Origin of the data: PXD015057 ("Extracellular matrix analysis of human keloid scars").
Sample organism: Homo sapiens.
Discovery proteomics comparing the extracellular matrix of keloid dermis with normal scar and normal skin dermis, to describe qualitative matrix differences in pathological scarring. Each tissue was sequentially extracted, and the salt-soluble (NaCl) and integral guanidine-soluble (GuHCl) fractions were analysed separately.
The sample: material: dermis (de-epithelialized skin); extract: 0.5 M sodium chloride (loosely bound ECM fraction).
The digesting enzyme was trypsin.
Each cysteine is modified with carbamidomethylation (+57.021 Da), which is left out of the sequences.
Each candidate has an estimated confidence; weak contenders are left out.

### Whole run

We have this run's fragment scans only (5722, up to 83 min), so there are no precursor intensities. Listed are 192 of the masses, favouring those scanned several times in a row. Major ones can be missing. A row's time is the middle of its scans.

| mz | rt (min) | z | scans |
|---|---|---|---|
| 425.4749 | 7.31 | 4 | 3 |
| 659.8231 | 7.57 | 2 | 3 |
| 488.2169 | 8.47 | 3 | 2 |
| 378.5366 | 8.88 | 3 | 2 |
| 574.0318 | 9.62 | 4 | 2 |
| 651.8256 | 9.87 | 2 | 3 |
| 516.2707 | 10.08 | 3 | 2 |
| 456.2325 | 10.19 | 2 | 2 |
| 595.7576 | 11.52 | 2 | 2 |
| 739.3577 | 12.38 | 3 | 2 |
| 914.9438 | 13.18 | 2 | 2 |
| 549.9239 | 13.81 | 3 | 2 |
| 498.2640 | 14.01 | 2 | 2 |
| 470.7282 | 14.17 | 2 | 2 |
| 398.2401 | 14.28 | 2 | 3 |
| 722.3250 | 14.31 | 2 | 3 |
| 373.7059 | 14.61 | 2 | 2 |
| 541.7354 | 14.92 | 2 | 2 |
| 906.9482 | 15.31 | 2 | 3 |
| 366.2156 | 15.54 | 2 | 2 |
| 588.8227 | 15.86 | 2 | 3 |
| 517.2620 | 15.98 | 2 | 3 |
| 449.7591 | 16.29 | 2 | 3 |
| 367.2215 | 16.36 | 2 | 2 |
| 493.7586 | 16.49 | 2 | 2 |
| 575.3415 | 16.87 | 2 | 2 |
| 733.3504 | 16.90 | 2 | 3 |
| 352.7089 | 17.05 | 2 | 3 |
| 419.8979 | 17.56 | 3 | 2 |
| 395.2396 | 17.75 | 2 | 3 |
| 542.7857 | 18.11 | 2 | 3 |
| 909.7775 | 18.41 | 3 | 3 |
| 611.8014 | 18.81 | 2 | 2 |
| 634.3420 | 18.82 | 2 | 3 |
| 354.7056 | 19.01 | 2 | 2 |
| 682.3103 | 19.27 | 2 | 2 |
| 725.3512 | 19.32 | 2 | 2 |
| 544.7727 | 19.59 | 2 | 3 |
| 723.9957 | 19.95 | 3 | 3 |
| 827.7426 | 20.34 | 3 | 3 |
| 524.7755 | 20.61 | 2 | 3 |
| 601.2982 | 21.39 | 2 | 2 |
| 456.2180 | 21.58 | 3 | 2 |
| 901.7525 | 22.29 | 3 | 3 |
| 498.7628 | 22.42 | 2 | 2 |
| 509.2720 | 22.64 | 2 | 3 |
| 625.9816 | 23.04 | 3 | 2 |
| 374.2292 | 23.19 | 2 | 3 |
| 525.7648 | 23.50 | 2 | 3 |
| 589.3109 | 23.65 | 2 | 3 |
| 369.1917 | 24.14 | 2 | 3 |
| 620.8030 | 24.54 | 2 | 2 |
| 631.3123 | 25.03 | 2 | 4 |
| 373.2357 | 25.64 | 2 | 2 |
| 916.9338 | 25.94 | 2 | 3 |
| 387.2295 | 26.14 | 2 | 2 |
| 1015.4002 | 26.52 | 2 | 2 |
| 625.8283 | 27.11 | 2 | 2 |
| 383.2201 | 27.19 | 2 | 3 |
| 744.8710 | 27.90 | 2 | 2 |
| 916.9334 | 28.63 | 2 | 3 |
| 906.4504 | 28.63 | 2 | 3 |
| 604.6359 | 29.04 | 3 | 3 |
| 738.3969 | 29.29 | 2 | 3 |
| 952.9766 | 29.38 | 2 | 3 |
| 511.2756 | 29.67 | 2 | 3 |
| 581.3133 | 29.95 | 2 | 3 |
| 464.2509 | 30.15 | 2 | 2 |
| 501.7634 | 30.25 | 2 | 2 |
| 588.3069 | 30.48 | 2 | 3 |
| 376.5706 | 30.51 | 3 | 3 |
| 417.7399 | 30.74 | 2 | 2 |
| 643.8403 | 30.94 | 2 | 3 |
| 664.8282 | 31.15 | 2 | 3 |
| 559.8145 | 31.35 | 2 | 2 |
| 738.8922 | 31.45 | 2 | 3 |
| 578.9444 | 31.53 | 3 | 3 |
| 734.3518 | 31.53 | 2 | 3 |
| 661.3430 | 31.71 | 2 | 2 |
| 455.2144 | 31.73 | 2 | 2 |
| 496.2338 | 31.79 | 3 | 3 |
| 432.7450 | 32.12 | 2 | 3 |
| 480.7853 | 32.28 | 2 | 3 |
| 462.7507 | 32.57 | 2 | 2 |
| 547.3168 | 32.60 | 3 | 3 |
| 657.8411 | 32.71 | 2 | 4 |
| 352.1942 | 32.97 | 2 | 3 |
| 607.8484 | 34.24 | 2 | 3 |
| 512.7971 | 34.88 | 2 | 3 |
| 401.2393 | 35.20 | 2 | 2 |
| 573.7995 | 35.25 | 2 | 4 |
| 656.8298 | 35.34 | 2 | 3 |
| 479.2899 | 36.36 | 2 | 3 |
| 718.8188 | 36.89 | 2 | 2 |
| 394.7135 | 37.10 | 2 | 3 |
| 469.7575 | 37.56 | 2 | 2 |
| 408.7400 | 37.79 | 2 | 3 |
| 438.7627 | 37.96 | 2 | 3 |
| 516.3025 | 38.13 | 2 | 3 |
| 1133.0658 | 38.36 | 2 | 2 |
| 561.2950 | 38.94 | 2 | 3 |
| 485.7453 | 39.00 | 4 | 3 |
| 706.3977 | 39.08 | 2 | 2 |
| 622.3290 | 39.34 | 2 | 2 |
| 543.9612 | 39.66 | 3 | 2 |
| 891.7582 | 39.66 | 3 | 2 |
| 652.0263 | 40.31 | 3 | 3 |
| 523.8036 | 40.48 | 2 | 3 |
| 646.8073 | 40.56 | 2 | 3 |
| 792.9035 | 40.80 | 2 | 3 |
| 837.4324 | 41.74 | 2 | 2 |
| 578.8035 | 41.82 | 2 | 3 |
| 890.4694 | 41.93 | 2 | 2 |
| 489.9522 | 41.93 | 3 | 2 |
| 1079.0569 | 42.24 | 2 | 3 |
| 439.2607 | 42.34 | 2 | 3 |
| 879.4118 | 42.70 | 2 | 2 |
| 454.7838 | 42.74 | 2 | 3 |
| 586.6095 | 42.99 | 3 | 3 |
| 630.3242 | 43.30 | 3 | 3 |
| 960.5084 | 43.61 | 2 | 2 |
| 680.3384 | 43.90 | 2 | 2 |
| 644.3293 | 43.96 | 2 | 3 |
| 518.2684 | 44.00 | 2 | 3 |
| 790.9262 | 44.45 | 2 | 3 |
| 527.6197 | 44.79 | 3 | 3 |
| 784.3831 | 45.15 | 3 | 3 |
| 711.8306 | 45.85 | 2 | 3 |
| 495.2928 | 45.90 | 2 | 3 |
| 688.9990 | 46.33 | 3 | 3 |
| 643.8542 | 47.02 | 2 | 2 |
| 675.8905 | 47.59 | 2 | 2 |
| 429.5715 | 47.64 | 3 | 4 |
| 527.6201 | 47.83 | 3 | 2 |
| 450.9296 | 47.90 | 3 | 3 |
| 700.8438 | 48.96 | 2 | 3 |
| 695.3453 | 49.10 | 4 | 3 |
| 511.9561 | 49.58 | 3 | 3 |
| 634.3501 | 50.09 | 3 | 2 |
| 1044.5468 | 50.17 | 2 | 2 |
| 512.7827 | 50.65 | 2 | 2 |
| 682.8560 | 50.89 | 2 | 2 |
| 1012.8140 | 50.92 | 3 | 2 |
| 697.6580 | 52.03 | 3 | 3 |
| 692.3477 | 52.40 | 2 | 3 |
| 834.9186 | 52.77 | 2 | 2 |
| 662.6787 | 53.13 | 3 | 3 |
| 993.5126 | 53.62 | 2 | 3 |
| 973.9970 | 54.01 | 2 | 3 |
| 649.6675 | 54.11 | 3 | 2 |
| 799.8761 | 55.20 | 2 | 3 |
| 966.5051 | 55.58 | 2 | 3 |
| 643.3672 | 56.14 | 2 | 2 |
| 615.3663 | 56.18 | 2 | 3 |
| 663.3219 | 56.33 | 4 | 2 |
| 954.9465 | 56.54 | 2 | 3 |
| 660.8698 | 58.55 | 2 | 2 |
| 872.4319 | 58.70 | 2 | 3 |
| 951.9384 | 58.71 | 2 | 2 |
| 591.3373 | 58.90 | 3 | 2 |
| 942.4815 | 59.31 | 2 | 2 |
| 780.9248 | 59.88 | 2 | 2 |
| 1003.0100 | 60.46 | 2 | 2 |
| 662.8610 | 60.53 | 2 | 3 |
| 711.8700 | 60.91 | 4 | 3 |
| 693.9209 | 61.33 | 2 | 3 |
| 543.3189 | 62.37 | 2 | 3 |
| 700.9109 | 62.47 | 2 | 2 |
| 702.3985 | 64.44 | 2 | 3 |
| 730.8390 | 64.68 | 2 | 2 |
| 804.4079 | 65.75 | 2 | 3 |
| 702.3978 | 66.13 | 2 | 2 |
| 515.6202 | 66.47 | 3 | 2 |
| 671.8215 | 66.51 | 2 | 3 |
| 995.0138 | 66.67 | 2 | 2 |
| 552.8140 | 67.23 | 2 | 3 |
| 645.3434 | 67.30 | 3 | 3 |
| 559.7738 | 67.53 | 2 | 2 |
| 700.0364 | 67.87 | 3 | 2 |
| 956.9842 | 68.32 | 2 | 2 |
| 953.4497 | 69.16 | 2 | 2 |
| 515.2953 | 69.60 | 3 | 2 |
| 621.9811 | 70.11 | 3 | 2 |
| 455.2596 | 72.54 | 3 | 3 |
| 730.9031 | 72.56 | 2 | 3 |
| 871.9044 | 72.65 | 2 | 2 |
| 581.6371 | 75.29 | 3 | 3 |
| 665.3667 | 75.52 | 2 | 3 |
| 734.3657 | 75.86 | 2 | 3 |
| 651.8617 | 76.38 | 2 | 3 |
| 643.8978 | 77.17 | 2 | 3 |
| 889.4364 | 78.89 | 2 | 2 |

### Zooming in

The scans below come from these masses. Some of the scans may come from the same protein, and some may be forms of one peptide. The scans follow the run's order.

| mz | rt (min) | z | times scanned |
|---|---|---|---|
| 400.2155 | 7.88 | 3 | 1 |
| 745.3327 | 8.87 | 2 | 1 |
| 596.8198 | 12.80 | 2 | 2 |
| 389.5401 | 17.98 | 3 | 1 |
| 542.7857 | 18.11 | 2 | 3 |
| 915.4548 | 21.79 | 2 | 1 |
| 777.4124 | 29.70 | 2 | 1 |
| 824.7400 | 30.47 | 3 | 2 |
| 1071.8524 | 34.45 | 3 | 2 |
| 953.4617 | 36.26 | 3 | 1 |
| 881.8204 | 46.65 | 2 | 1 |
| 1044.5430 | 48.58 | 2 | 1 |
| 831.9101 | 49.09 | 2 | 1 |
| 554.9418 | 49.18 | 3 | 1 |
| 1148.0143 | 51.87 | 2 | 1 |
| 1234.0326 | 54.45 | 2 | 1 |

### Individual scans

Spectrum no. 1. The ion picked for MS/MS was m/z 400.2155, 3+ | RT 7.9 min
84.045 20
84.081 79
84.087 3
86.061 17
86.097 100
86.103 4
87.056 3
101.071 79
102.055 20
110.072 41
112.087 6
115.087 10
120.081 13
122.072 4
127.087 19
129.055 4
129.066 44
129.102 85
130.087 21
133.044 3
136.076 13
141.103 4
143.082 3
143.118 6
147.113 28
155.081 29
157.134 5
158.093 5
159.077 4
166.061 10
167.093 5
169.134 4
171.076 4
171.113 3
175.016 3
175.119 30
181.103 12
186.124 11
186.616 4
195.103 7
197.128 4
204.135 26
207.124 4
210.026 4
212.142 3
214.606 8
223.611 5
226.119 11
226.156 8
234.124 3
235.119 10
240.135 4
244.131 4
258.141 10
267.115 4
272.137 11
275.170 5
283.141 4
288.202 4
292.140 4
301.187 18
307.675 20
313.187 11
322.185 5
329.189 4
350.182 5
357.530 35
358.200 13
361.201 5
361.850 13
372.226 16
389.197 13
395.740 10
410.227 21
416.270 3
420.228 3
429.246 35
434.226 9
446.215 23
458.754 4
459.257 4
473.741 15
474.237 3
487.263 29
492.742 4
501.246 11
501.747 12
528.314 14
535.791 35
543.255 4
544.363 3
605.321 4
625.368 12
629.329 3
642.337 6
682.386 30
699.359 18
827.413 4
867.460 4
Labelled peaks: 84.081 Imm-K-NH3; 101.071 a2; 110.072 Imm-H; 129.066 b2; 129.102 y1-H2O; 130.087 y1-NH3; 147.113 y1; 186.124 y2-H2O; 186.616 y4(2+); 204.135 y2; 226.119 b3; 275.170 y3; 283.141 b4; 292.140 int. GPH; 313.187 y7(2+); 357.530 y12(3+); 372.226 y4; 410.227 y9(2+); 429.246 y5; 446.215 int. PGPHG; 458.754 y10(2+); 459.257 y10(2+) iso1; 487.263 y11(2+); 528.314 y6; 535.791 y12(2+); 625.368 y7; 682.386 y8; 827.413 b10
Proposed sequence: GAPGPHGPVGPAGK (prob. 99%)

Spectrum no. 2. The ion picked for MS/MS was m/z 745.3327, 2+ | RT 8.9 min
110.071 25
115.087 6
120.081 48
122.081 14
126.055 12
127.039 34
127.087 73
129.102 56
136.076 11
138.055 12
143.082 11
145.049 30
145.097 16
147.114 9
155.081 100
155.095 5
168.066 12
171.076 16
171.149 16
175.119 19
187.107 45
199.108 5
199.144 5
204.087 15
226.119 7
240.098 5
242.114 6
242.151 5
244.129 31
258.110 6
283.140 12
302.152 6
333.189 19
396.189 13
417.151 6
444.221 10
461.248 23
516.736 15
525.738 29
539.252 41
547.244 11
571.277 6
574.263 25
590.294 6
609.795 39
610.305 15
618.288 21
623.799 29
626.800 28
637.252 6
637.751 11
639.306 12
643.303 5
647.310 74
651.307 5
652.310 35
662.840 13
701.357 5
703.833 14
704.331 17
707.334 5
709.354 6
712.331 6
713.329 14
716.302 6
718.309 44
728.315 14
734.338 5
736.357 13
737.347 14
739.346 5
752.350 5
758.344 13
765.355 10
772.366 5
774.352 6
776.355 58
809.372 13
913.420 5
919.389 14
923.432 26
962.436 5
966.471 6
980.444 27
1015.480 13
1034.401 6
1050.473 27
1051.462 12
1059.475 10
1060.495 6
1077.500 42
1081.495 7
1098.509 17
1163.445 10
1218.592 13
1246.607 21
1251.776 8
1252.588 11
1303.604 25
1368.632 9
Labelled peaks: -
Proposed sequence: unassigned

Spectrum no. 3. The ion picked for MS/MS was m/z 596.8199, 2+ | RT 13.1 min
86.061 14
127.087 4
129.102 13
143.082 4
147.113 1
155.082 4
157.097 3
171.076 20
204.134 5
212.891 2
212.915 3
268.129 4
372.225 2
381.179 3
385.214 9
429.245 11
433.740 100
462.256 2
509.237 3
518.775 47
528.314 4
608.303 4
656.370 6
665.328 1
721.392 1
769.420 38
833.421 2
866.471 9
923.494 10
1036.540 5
Labelled peaks: -
Proposed sequence: no confident match

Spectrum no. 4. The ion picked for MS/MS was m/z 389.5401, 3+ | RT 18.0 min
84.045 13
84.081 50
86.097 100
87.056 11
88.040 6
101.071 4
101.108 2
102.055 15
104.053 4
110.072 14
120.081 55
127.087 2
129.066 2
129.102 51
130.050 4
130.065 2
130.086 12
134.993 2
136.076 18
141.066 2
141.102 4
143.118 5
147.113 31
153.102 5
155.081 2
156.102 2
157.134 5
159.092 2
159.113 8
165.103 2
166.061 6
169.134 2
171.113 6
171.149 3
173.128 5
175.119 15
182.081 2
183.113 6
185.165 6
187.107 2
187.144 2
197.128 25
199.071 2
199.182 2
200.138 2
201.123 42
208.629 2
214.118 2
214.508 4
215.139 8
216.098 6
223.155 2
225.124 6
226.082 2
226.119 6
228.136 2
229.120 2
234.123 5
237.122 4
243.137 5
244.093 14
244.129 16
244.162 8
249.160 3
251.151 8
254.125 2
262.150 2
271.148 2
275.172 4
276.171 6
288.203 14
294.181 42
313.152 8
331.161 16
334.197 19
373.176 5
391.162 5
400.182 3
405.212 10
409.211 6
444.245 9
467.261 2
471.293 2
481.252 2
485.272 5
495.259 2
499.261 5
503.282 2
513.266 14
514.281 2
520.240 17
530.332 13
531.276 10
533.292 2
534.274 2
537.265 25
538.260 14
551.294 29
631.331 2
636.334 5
Labelled peaks: 84.045 Imm-E-H2O; 84.081 Imm-K-NH3; 86.097 Imm-L/I; 87.056 Imm-N; 88.040 Imm-D; 101.108 a1; 102.055 Imm-E; 120.081 Imm-F; 129.102 y1-H2O; 130.086 y1-NH3; 147.113 y1; 226.119 b2-H2O; 244.129 b2; 276.171 y2-H2O; 294.181 y2; 313.152 b3-H2O; 331.161 b3; 391.162 int. NEF; 405.212 y3-H2O; 444.245 b4; 503.282 a5; 513.266 b5-H2O; 520.240 y4-NH3; 531.276 b5; 537.265 y4; 636.334 y5
Proposed sequence: KDSLSVNEFK (prob. 99%)

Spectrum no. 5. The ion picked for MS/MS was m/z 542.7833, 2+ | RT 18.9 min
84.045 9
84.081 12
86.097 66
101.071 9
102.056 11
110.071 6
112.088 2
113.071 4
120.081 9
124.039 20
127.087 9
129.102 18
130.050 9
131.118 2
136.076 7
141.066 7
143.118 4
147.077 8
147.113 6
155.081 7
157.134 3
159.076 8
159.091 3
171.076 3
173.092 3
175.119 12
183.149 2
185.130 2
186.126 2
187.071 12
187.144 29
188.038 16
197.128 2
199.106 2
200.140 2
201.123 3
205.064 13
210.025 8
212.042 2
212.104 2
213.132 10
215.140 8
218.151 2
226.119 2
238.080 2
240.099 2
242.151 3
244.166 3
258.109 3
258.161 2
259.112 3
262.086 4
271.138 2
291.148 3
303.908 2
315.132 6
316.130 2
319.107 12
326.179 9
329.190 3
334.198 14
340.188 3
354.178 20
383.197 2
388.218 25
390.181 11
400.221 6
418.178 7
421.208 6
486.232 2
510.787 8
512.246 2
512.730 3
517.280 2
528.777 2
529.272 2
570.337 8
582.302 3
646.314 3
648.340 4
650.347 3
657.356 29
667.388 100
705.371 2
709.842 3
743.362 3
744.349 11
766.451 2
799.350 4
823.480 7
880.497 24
Labelled peaks: 86.097 Imm-L/I; 112.088 Imm-R-NH3; 141.066 b2-CH4SO; 175.119 y1; 205.064 b2; 226.119 int. PGA; 242.151 int. GAL; 262.086 b3; 319.107 b4; 329.190 y3; 334.198 y7(2+); 354.178 b5-CH4SO; 390.181 a5; 418.178 b5; 510.787 precursor-CH4SO(2+); 570.337 y6; 667.388 y7; 766.451 y8; 823.480 y9; 880.497 y10
Proposed sequence: GM(ox)GGVPGALGPR (prob. 99%)

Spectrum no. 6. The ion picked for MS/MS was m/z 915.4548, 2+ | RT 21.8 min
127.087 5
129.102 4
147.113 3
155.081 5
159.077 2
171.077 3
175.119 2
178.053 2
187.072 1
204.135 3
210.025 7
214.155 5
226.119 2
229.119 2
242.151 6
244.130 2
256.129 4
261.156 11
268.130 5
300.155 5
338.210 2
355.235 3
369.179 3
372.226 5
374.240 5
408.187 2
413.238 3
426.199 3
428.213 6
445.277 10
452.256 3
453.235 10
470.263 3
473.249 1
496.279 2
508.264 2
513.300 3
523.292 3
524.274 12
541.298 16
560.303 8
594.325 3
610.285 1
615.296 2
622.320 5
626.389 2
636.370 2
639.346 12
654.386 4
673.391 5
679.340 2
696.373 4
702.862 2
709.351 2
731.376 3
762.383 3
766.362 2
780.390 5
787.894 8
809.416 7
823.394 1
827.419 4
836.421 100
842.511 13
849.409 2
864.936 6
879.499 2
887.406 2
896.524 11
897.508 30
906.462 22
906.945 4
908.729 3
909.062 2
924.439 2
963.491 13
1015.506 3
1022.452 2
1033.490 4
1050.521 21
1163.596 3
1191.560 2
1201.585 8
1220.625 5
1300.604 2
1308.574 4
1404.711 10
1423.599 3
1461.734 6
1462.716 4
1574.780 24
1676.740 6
Labelled peaks: 127.087 int. GP-CO; 129.102 y1-H2O; 147.113 y1; 155.081 int. GP; 159.077 b2; 171.077 int. P(ox)G; 204.135 y2; 226.119 int. GPA; 256.129 b3; 268.130 int. GPP(ox); 369.179 b4; 372.226 y4; 408.187 b5-H2O; 426.199 b5; 610.285 b7; 622.320 y7-NH3; 639.346 y7; 679.340 y8-NH3; 696.373 y8; 702.862 y16(2+); 731.376 y17(2+); 762.383 b9-H2O; 780.390 b9; 787.894 y18(2+); 809.416 y9; 827.419 y19-H2O(2+); 836.421 y19(2+); 849.409 b10-H2O; 864.936 y20(2+); 906.462 y10; 906.945 precursor-NH3(2+); 924.439 b11; 963.491 y11; 1033.490 y12-NH3; 1050.521 y12; 1163.596 y13; 1191.560 b14; 1220.625 y14; 1404.711 y16; 1461.734 y17; 1574.780 y18
Proposed sequence: TGPP(ox)GPSGISGPP(ox)GPP(ox)GPAGK (prob. 70%)

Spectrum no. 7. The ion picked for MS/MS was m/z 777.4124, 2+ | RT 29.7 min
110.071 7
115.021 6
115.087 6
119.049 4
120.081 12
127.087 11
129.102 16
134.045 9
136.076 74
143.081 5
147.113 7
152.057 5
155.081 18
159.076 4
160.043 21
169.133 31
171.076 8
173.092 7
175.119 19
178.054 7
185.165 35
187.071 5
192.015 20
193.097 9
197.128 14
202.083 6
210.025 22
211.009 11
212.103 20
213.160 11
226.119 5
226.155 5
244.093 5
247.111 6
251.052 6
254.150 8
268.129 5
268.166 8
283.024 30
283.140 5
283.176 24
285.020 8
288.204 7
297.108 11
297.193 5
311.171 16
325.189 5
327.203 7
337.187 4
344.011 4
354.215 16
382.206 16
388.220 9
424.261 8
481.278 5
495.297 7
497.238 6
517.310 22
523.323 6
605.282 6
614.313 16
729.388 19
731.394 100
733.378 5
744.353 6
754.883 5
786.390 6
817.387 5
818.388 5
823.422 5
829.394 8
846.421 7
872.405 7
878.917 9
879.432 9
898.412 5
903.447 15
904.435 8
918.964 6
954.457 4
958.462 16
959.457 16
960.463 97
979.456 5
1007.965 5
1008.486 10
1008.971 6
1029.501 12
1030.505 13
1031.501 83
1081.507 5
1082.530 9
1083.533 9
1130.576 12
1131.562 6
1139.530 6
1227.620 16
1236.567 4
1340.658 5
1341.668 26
Labelled peaks: -
Proposed sequence: unknown

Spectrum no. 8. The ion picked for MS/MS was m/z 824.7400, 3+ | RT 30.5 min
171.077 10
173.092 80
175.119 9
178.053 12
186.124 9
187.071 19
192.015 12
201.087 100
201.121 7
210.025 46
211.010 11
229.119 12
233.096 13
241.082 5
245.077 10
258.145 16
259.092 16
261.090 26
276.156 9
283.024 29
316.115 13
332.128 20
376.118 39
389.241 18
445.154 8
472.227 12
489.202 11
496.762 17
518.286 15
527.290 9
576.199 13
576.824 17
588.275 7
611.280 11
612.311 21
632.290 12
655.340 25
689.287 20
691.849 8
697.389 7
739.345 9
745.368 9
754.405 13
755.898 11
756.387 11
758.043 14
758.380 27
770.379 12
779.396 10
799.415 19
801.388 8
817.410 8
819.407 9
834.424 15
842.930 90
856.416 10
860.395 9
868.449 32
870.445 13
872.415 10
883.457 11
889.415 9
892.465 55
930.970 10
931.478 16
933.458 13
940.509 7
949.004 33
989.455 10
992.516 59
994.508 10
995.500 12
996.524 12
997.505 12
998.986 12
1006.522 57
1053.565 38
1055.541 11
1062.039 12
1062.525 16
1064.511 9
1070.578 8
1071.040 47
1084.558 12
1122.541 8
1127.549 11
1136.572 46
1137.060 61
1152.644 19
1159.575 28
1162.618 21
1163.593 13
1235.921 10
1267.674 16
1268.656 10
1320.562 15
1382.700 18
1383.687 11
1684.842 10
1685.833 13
Labelled peaks: 173.092 a2; 186.124 int. GK; 201.087 b2; 229.119 int. DL; 233.096 int. EM-CO; 245.077 int. ED; 258.145 y2-H2O; 261.090 int. EM; 276.156 y2; 332.128 b3; 376.118 int. MED; 389.241 y3; 489.202 int. MEDL; 518.286 y4; 527.290 y9(2+); 576.199 b5; 576.824 y10(2+); 655.340 y5; 689.287 b6; 691.849 y12(2+); 754.405 y6; 755.898 y13(2+); 758.043 y20(3+); 758.380 y20(3+) iso1; 799.415 y14(2+); 834.424 y15-NH3(2+); 842.930 y15(2+); 868.449 y7; 883.457 y16-H2O(2+); 892.465 y16(2+); 949.004 y17(2+); 997.505 y18-H2O(2+); 1006.522 y18(2+); 1053.565 y9; 1062.039 y19-H2O(2+); 1062.525 y19-NH3(2+); 1071.040 y19(2+); 1127.549 y20-H2O(2+); 1136.572 y20(2+); 1152.644 y10; 1267.674 y11; 1320.562 b12; 1382.700 y12; 1684.842 y15; 1685.833 y15 iso1
Proposed sequence: AEMEDLVSSKDDVGKNVHELEK (prob. 99%)

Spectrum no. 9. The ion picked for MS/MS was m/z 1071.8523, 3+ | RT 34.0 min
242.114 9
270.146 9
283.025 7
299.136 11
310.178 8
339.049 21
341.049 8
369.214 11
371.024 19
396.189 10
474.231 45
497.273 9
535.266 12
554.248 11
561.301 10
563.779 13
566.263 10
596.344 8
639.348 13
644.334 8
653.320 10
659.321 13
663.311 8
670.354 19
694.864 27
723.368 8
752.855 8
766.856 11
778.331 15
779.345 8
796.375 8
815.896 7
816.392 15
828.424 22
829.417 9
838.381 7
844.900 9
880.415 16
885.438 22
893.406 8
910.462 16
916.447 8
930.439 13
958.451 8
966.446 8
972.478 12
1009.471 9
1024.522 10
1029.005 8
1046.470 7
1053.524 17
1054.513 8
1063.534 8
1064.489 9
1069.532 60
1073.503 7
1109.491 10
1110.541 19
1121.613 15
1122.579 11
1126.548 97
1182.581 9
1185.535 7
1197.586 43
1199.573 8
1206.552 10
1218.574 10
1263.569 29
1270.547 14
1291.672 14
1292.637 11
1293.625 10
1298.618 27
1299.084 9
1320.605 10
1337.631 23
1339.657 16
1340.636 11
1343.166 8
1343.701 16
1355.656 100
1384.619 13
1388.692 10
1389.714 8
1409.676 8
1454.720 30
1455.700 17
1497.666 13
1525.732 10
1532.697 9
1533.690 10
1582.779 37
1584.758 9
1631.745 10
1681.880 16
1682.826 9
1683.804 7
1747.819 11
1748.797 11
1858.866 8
Labelled peaks: 242.114 b3; 270.146 int. P(ox)GV; 299.136 b4; 369.214 int. P(ox)GVV; 396.189 b5; 474.231 y4; 497.273 int. P(ox)GVVGA; 535.266 y11(2+); 563.779 y12(2+); 566.263 b7; 644.334 y6; 663.311 b8; 766.856 b17(2+); 778.331 b9; 816.392 b18(2+); 828.424 y8; 844.900 b19(2+); 880.415 b20(2+); 885.438 y9; 910.462 y21-H2O(2+); 958.451 b22(2+); 972.478 y10; 1064.489 b25-NH3(2+); 1069.532 y11; 1126.548 y12; 1197.586 y13; 1263.569 b14; 1298.618 y14; 1337.631 y15-H2O; 1355.656 y15; 1409.676 y31(2+); 1454.720 y16; 1455.700 b34(2+); 1525.732 y17; 1532.697 b17; 1533.690 b17 iso1; 1582.779 y18; 1631.745 b18; 1681.880 y19; 1858.866 b21
Proposed sequence: GPSGPP(ox)GPDGNKGEP(ox)GVVGAVGTAGPSGPSGLP(ox)GER (prob. 75%)

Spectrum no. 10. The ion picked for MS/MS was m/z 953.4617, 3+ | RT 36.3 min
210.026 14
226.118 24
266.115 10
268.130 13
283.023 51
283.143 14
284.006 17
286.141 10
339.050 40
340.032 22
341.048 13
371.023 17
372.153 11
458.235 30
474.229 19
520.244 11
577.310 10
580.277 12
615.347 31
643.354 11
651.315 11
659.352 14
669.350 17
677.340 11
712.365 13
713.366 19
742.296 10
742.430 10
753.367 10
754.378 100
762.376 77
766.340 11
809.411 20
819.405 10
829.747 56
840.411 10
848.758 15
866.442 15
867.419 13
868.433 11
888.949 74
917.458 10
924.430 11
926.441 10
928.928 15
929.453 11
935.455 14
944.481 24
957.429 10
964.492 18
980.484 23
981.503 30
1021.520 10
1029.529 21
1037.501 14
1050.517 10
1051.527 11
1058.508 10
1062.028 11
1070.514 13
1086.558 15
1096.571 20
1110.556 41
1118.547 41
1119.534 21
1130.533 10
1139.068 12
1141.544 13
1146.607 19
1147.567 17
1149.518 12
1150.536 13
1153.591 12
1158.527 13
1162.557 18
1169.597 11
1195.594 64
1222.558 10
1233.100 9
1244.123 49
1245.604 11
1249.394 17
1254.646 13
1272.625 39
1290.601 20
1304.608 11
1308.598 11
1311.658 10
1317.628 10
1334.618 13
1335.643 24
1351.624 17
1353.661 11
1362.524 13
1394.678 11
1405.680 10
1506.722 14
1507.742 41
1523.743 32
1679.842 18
Labelled peaks: 226.118 int. GPA; 268.130 int. GPP(ox); 283.143 int. QGP; 286.141 int. GEV; 372.153 b4; 458.235 y4; 577.310 y12(2+); 643.354 y6; 677.340 y14(2+); 742.430 y7; 753.367 y16-H2O(2+); 762.376 y16(2+); 848.758 y27(3+); 981.503 y10-H2O; 1062.028 y22(2+); 1096.571 y11; 1110.556 y23(2+); 1130.533 y24-NH3(2+); 1139.068 y24(2+); 1153.591 y12; 1195.594 y25(2+); 1222.558 b13; 1244.123 y26(2+); 1272.625 y27(2+); 1317.628 b14-H2O; 1335.643 b14; 1353.661 y14; 1506.722 y16-NH3; 1523.743 y16
Proposed sequence: GEQGPP(ox)GPPGFQGLP(ox)GP(ox)SGPAGEVGKPGER (prob. 20%) or GEQGPP(ox)GPPGFQGLP(ox)GPSGPAGEVGKP(ox)GER (prob. 15%)
Same sequence; the site is what is uncertain.

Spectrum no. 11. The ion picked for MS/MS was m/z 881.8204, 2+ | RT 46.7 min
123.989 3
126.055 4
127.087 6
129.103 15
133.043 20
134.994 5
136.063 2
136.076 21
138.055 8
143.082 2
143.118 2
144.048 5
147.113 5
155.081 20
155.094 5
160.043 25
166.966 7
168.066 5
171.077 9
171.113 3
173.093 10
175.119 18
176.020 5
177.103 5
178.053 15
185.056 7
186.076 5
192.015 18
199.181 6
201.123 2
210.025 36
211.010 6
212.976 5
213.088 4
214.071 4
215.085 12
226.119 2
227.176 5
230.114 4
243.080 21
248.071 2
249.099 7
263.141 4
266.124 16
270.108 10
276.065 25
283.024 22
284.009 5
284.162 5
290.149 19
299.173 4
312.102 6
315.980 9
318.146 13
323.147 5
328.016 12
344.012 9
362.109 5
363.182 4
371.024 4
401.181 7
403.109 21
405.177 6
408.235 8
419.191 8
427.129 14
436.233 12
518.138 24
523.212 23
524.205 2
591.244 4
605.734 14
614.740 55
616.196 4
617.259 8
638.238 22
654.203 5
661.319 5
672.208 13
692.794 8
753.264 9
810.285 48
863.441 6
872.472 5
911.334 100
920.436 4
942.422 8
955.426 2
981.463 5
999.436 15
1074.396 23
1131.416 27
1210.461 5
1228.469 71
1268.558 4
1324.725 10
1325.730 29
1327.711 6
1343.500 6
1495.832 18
Labelled peaks: 133.043 a1; 136.076 Imm-Y; 175.119 y1; 270.108 int. DPG; 318.146 int. PGY; 363.182 y3; 419.191 int. PGYT; 523.212 y4; 591.244 int. PGYTGD; 605.734 y11-H2O(2+); 614.740 y11(2+); 638.238 y5; 753.264 y6; 810.285 y7; 911.334 y8; 1074.396 y9; 1131.416 y10; 1210.461 y11-H2O; 1228.469 y11; 1343.500 y12
Proposed sequence: CVCDPGYTGDDCGMR (prob. 99%)

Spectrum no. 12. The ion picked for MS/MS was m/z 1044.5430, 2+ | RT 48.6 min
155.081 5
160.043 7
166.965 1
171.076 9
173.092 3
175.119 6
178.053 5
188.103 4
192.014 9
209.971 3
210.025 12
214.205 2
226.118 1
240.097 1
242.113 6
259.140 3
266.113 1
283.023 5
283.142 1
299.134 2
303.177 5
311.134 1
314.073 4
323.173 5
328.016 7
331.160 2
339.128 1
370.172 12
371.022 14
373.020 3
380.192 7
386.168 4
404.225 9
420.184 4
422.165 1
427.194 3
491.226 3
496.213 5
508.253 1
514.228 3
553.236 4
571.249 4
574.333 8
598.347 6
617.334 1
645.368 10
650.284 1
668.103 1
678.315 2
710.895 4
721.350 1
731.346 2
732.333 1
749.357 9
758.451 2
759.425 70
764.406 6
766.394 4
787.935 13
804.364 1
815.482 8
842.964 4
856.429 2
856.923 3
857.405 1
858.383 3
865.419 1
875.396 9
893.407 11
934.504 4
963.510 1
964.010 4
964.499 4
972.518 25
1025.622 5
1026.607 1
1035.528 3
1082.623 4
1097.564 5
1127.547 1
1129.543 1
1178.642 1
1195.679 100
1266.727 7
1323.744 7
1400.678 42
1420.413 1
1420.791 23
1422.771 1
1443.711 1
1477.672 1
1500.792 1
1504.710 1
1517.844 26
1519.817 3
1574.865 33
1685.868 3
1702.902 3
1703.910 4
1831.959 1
Labelled peaks: -
Proposed sequence: unidentified

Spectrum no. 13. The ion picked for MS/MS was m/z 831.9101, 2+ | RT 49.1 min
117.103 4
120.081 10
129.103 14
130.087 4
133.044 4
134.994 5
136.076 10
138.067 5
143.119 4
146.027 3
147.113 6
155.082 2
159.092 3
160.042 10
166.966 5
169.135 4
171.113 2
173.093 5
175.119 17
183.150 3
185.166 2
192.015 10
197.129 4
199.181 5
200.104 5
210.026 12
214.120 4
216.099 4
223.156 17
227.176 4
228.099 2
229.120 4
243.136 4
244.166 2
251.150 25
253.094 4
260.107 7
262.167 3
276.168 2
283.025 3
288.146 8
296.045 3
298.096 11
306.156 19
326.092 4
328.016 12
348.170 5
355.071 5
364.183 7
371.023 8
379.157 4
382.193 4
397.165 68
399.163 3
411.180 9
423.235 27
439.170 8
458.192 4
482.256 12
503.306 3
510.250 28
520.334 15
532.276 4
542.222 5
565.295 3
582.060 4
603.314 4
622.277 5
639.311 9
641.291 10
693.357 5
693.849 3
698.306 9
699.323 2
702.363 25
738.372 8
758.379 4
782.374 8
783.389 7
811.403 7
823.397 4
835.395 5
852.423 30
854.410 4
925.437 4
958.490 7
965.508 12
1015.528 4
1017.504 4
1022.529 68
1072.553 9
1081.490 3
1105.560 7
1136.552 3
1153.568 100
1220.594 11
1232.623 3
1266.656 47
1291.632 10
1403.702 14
Labelled peaks: 120.081 Imm-F; 133.044 Imm-C(cam); 143.119 int. GI-CO; 171.113 int. GI; 175.119 y1; 214.120 int. NV; 223.156 int. HL-CO; 251.150 int. HL; 260.107 b2; 276.168 y2; 298.096 int. CH; 379.157 b3-H2O; 382.193 int. HLM; 397.165 b3; 411.180 int. CHL; 423.235 y3; 482.256 a4; 510.250 b4; 542.222 int. CHLM; 622.277 y5-NH3; 639.311 y5; 641.291 b5; 693.357 y12-H2O(2+); 693.849 y12-NH3(2+); 698.306 b6; 702.363 y12(2+); 738.372 y6; 782.374 y13(2+); 811.403 b7; 823.397 precursor-NH3(2+); 835.395 y7-NH3; 852.423 y7; 925.437 b8; 965.508 y8; 1022.529 y9; 1136.552 y10-NH3; 1153.568 y10; 1266.656 y11; 1403.702 y12
Proposed sequence: VCHLMGINVTDFTR (prob. 99%)

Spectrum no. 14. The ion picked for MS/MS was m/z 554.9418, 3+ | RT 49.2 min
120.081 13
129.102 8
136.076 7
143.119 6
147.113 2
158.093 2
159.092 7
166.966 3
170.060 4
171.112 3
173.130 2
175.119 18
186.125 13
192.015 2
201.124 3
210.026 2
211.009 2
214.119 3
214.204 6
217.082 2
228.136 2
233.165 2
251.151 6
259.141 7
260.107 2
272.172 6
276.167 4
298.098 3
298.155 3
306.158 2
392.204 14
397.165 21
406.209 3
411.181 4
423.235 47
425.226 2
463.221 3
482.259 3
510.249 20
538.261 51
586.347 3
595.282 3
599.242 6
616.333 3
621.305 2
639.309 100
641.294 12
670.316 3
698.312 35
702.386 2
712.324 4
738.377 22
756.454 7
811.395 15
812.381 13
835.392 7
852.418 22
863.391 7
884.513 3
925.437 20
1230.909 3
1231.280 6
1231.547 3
Same neutral mass as scan 13, at another charge and at about the same time. Shared peaks include that scan's b7, b8, y1, y2, y3, y5, y6 and y7.
Labelled peaks: 120.081 Imm-F; 143.119 int. GI-CO; 158.093 y1-NH3; 171.112 int. GI; 173.130 int. VT-CO; 175.119 y1; 186.125 int. NV-CO; 201.124 int. VT; 214.119 int. NV; 217.082 int. TD; 228.136 int. IN; 251.151 int. HL; 259.141 y2-NH3; 260.107 b2; 276.167 y2; 298.098 int. CH; 397.165 b3; 411.181 int. CHL; 423.235 y3; 463.221 b8(2+); 510.249 b4; 538.261 y4; 621.305 y5-H2O; 639.309 y5; 641.294 b5; 670.316 a6; 698.312 b6; 738.377 y6; 811.395 b7; 835.392 y7-NH3; 852.418 y7; 925.437 b8
Proposed sequence: VCHLMGINVTDFTR (prob. 99%)

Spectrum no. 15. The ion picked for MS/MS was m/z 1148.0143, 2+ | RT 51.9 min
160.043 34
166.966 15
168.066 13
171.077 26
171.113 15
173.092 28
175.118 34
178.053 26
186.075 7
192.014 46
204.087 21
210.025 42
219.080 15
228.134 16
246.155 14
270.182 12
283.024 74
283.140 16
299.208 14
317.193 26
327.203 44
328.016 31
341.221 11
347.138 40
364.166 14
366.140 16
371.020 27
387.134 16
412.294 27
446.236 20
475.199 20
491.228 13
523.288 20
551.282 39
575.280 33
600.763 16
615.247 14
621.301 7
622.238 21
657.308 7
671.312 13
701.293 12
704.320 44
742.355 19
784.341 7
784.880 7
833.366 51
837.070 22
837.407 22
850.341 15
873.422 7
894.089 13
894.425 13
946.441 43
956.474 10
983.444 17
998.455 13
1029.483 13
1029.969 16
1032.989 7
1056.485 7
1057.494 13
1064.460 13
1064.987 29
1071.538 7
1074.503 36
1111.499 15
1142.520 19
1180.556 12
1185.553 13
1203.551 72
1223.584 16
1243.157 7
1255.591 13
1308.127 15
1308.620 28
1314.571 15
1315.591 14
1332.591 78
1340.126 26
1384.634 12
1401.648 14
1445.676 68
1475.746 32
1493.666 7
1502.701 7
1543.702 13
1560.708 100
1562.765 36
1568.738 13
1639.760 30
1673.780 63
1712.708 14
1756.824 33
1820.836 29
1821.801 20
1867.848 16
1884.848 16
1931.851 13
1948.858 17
Labelled peaks: 175.118 y1; 219.080 b2; 246.155 y2; 283.140 b3-CH4SO; 317.193 y3; 347.138 b3; 446.236 y4; 475.199 b4; 575.280 y5; 622.238 b5; 704.320 y6; 833.366 y7; 837.407 y14(2+); 850.341 b7; 946.441 y8; 1029.969 y17-H2O(2+); 1056.485 y9-H2O; 1057.494 y9-NH3; 1074.503 y9; 1185.553 y10-H2O; 1203.551 y10; 1314.571 y11-H2O; 1332.591 y11; 1445.676 y12; 1543.702 y13-NH3; 1560.708 y13; 1673.780 y14; 1756.824 y15-CH4SO; 1820.836 y15; 1931.851 y16-NH3; 1948.858 y16
Proposed sequence: M(ox)AQQM(ox)LDLEEQLEEEEAAR (prob. 99%)

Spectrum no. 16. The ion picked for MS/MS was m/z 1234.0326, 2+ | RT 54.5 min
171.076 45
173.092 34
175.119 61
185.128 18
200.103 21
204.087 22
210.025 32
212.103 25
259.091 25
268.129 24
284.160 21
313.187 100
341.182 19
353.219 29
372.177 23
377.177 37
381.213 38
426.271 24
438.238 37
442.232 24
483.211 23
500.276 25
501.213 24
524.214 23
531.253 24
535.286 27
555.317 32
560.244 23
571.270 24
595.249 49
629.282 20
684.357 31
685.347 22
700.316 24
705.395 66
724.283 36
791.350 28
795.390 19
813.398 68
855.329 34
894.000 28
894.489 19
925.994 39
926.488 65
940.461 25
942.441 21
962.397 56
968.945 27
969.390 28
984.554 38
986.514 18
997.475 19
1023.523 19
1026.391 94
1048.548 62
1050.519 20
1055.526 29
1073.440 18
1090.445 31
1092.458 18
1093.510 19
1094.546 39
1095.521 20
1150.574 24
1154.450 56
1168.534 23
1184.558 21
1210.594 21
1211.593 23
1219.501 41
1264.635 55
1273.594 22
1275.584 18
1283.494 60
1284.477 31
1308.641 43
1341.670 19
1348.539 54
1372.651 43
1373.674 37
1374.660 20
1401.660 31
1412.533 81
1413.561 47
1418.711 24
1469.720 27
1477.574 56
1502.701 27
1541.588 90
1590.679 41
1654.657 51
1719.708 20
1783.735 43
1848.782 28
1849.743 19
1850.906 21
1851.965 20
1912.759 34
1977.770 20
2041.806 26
Labelled peaks: 175.119 y1; 185.128 b2; 313.187 b3; 372.177 int. LEE; 377.177 y3; 426.271 b4; 442.232 int. AQLE; 524.214 y4; 531.253 y5-CH4SO; 555.317 b5; 595.249 y5; 684.357 b6; 724.283 y6; 795.390 b7-H2O; 813.398 b7; 855.329 y7; 926.488 b8; 962.397 y9-CH4SO; 969.390 y8; 1026.391 y9; 1055.526 b9; 1154.450 y10; 1184.558 b10; 1219.501 y11-CH4SO; 1283.494 y11; 1348.539 y12-CH4SO; 1412.533 y12; 1541.588 y13; 1654.657 y14; 1719.708 y15-CH4SO; 1783.735 y15; 1912.759 y16; 2041.806 y17
Proposed sequence: IAQLEEELEEEQGNMEAM(ox)SDR (prob. 99%)

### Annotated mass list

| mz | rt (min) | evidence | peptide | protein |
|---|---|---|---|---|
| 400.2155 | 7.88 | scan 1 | GAPGPHGPVGPAGK | COL1A2 |
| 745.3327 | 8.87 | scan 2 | unknown | - |
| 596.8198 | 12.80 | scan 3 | unknown | - |
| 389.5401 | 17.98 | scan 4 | KDSLSVNEFK | S100A13 |
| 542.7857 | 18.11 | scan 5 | GM(ox)GGVPGALGPR | COL8A1 |
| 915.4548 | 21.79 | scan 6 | TGPP(ox)GPSGISGPP(ox)GPP(ox)GPAGK (uncertain) | COL1A2, if the peptide is right |
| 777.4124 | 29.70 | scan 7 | unknown | - |
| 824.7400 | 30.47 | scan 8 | AEMEDLVSSKDDVGKNVHELEK | MYH11 |
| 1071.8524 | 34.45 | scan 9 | GPSGPP(ox)GPDGNKGEP(ox)GVVGAVGTAGPSGPSGLP(ox)GER (uncertain) | COL1A2, if the peptide is right |
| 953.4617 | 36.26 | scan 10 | GEQGPP(ox)GPPGFQGLP(ox)GP(ox)SGPAGEVGKPGER (only a guess) | COL1A2, if the peptide is right |
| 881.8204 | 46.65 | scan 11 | CVCDPGYTGDDCGMR | TNXB |
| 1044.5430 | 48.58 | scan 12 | unknown | - |
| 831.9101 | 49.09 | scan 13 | VCHLMGINVTDFTR | MYH11 |
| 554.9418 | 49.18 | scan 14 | VCHLMGINVTDFTR | MYH11 |
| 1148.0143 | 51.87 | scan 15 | M(ox)AQQM(ox)LDLEEQLEEEEAAR | MYH11 |
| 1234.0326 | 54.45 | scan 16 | IAQLEEELEEEQGNMEAM(ox)SDR | MYH11 |

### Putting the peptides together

- Scans 8, 13, 14, 15 and 16: 4 peptides of Myosin-11 (MYH11, P35749). These scans cover residues 381-394, 948-966, 1511-1532 and 1738-1758 of its 1972 residues.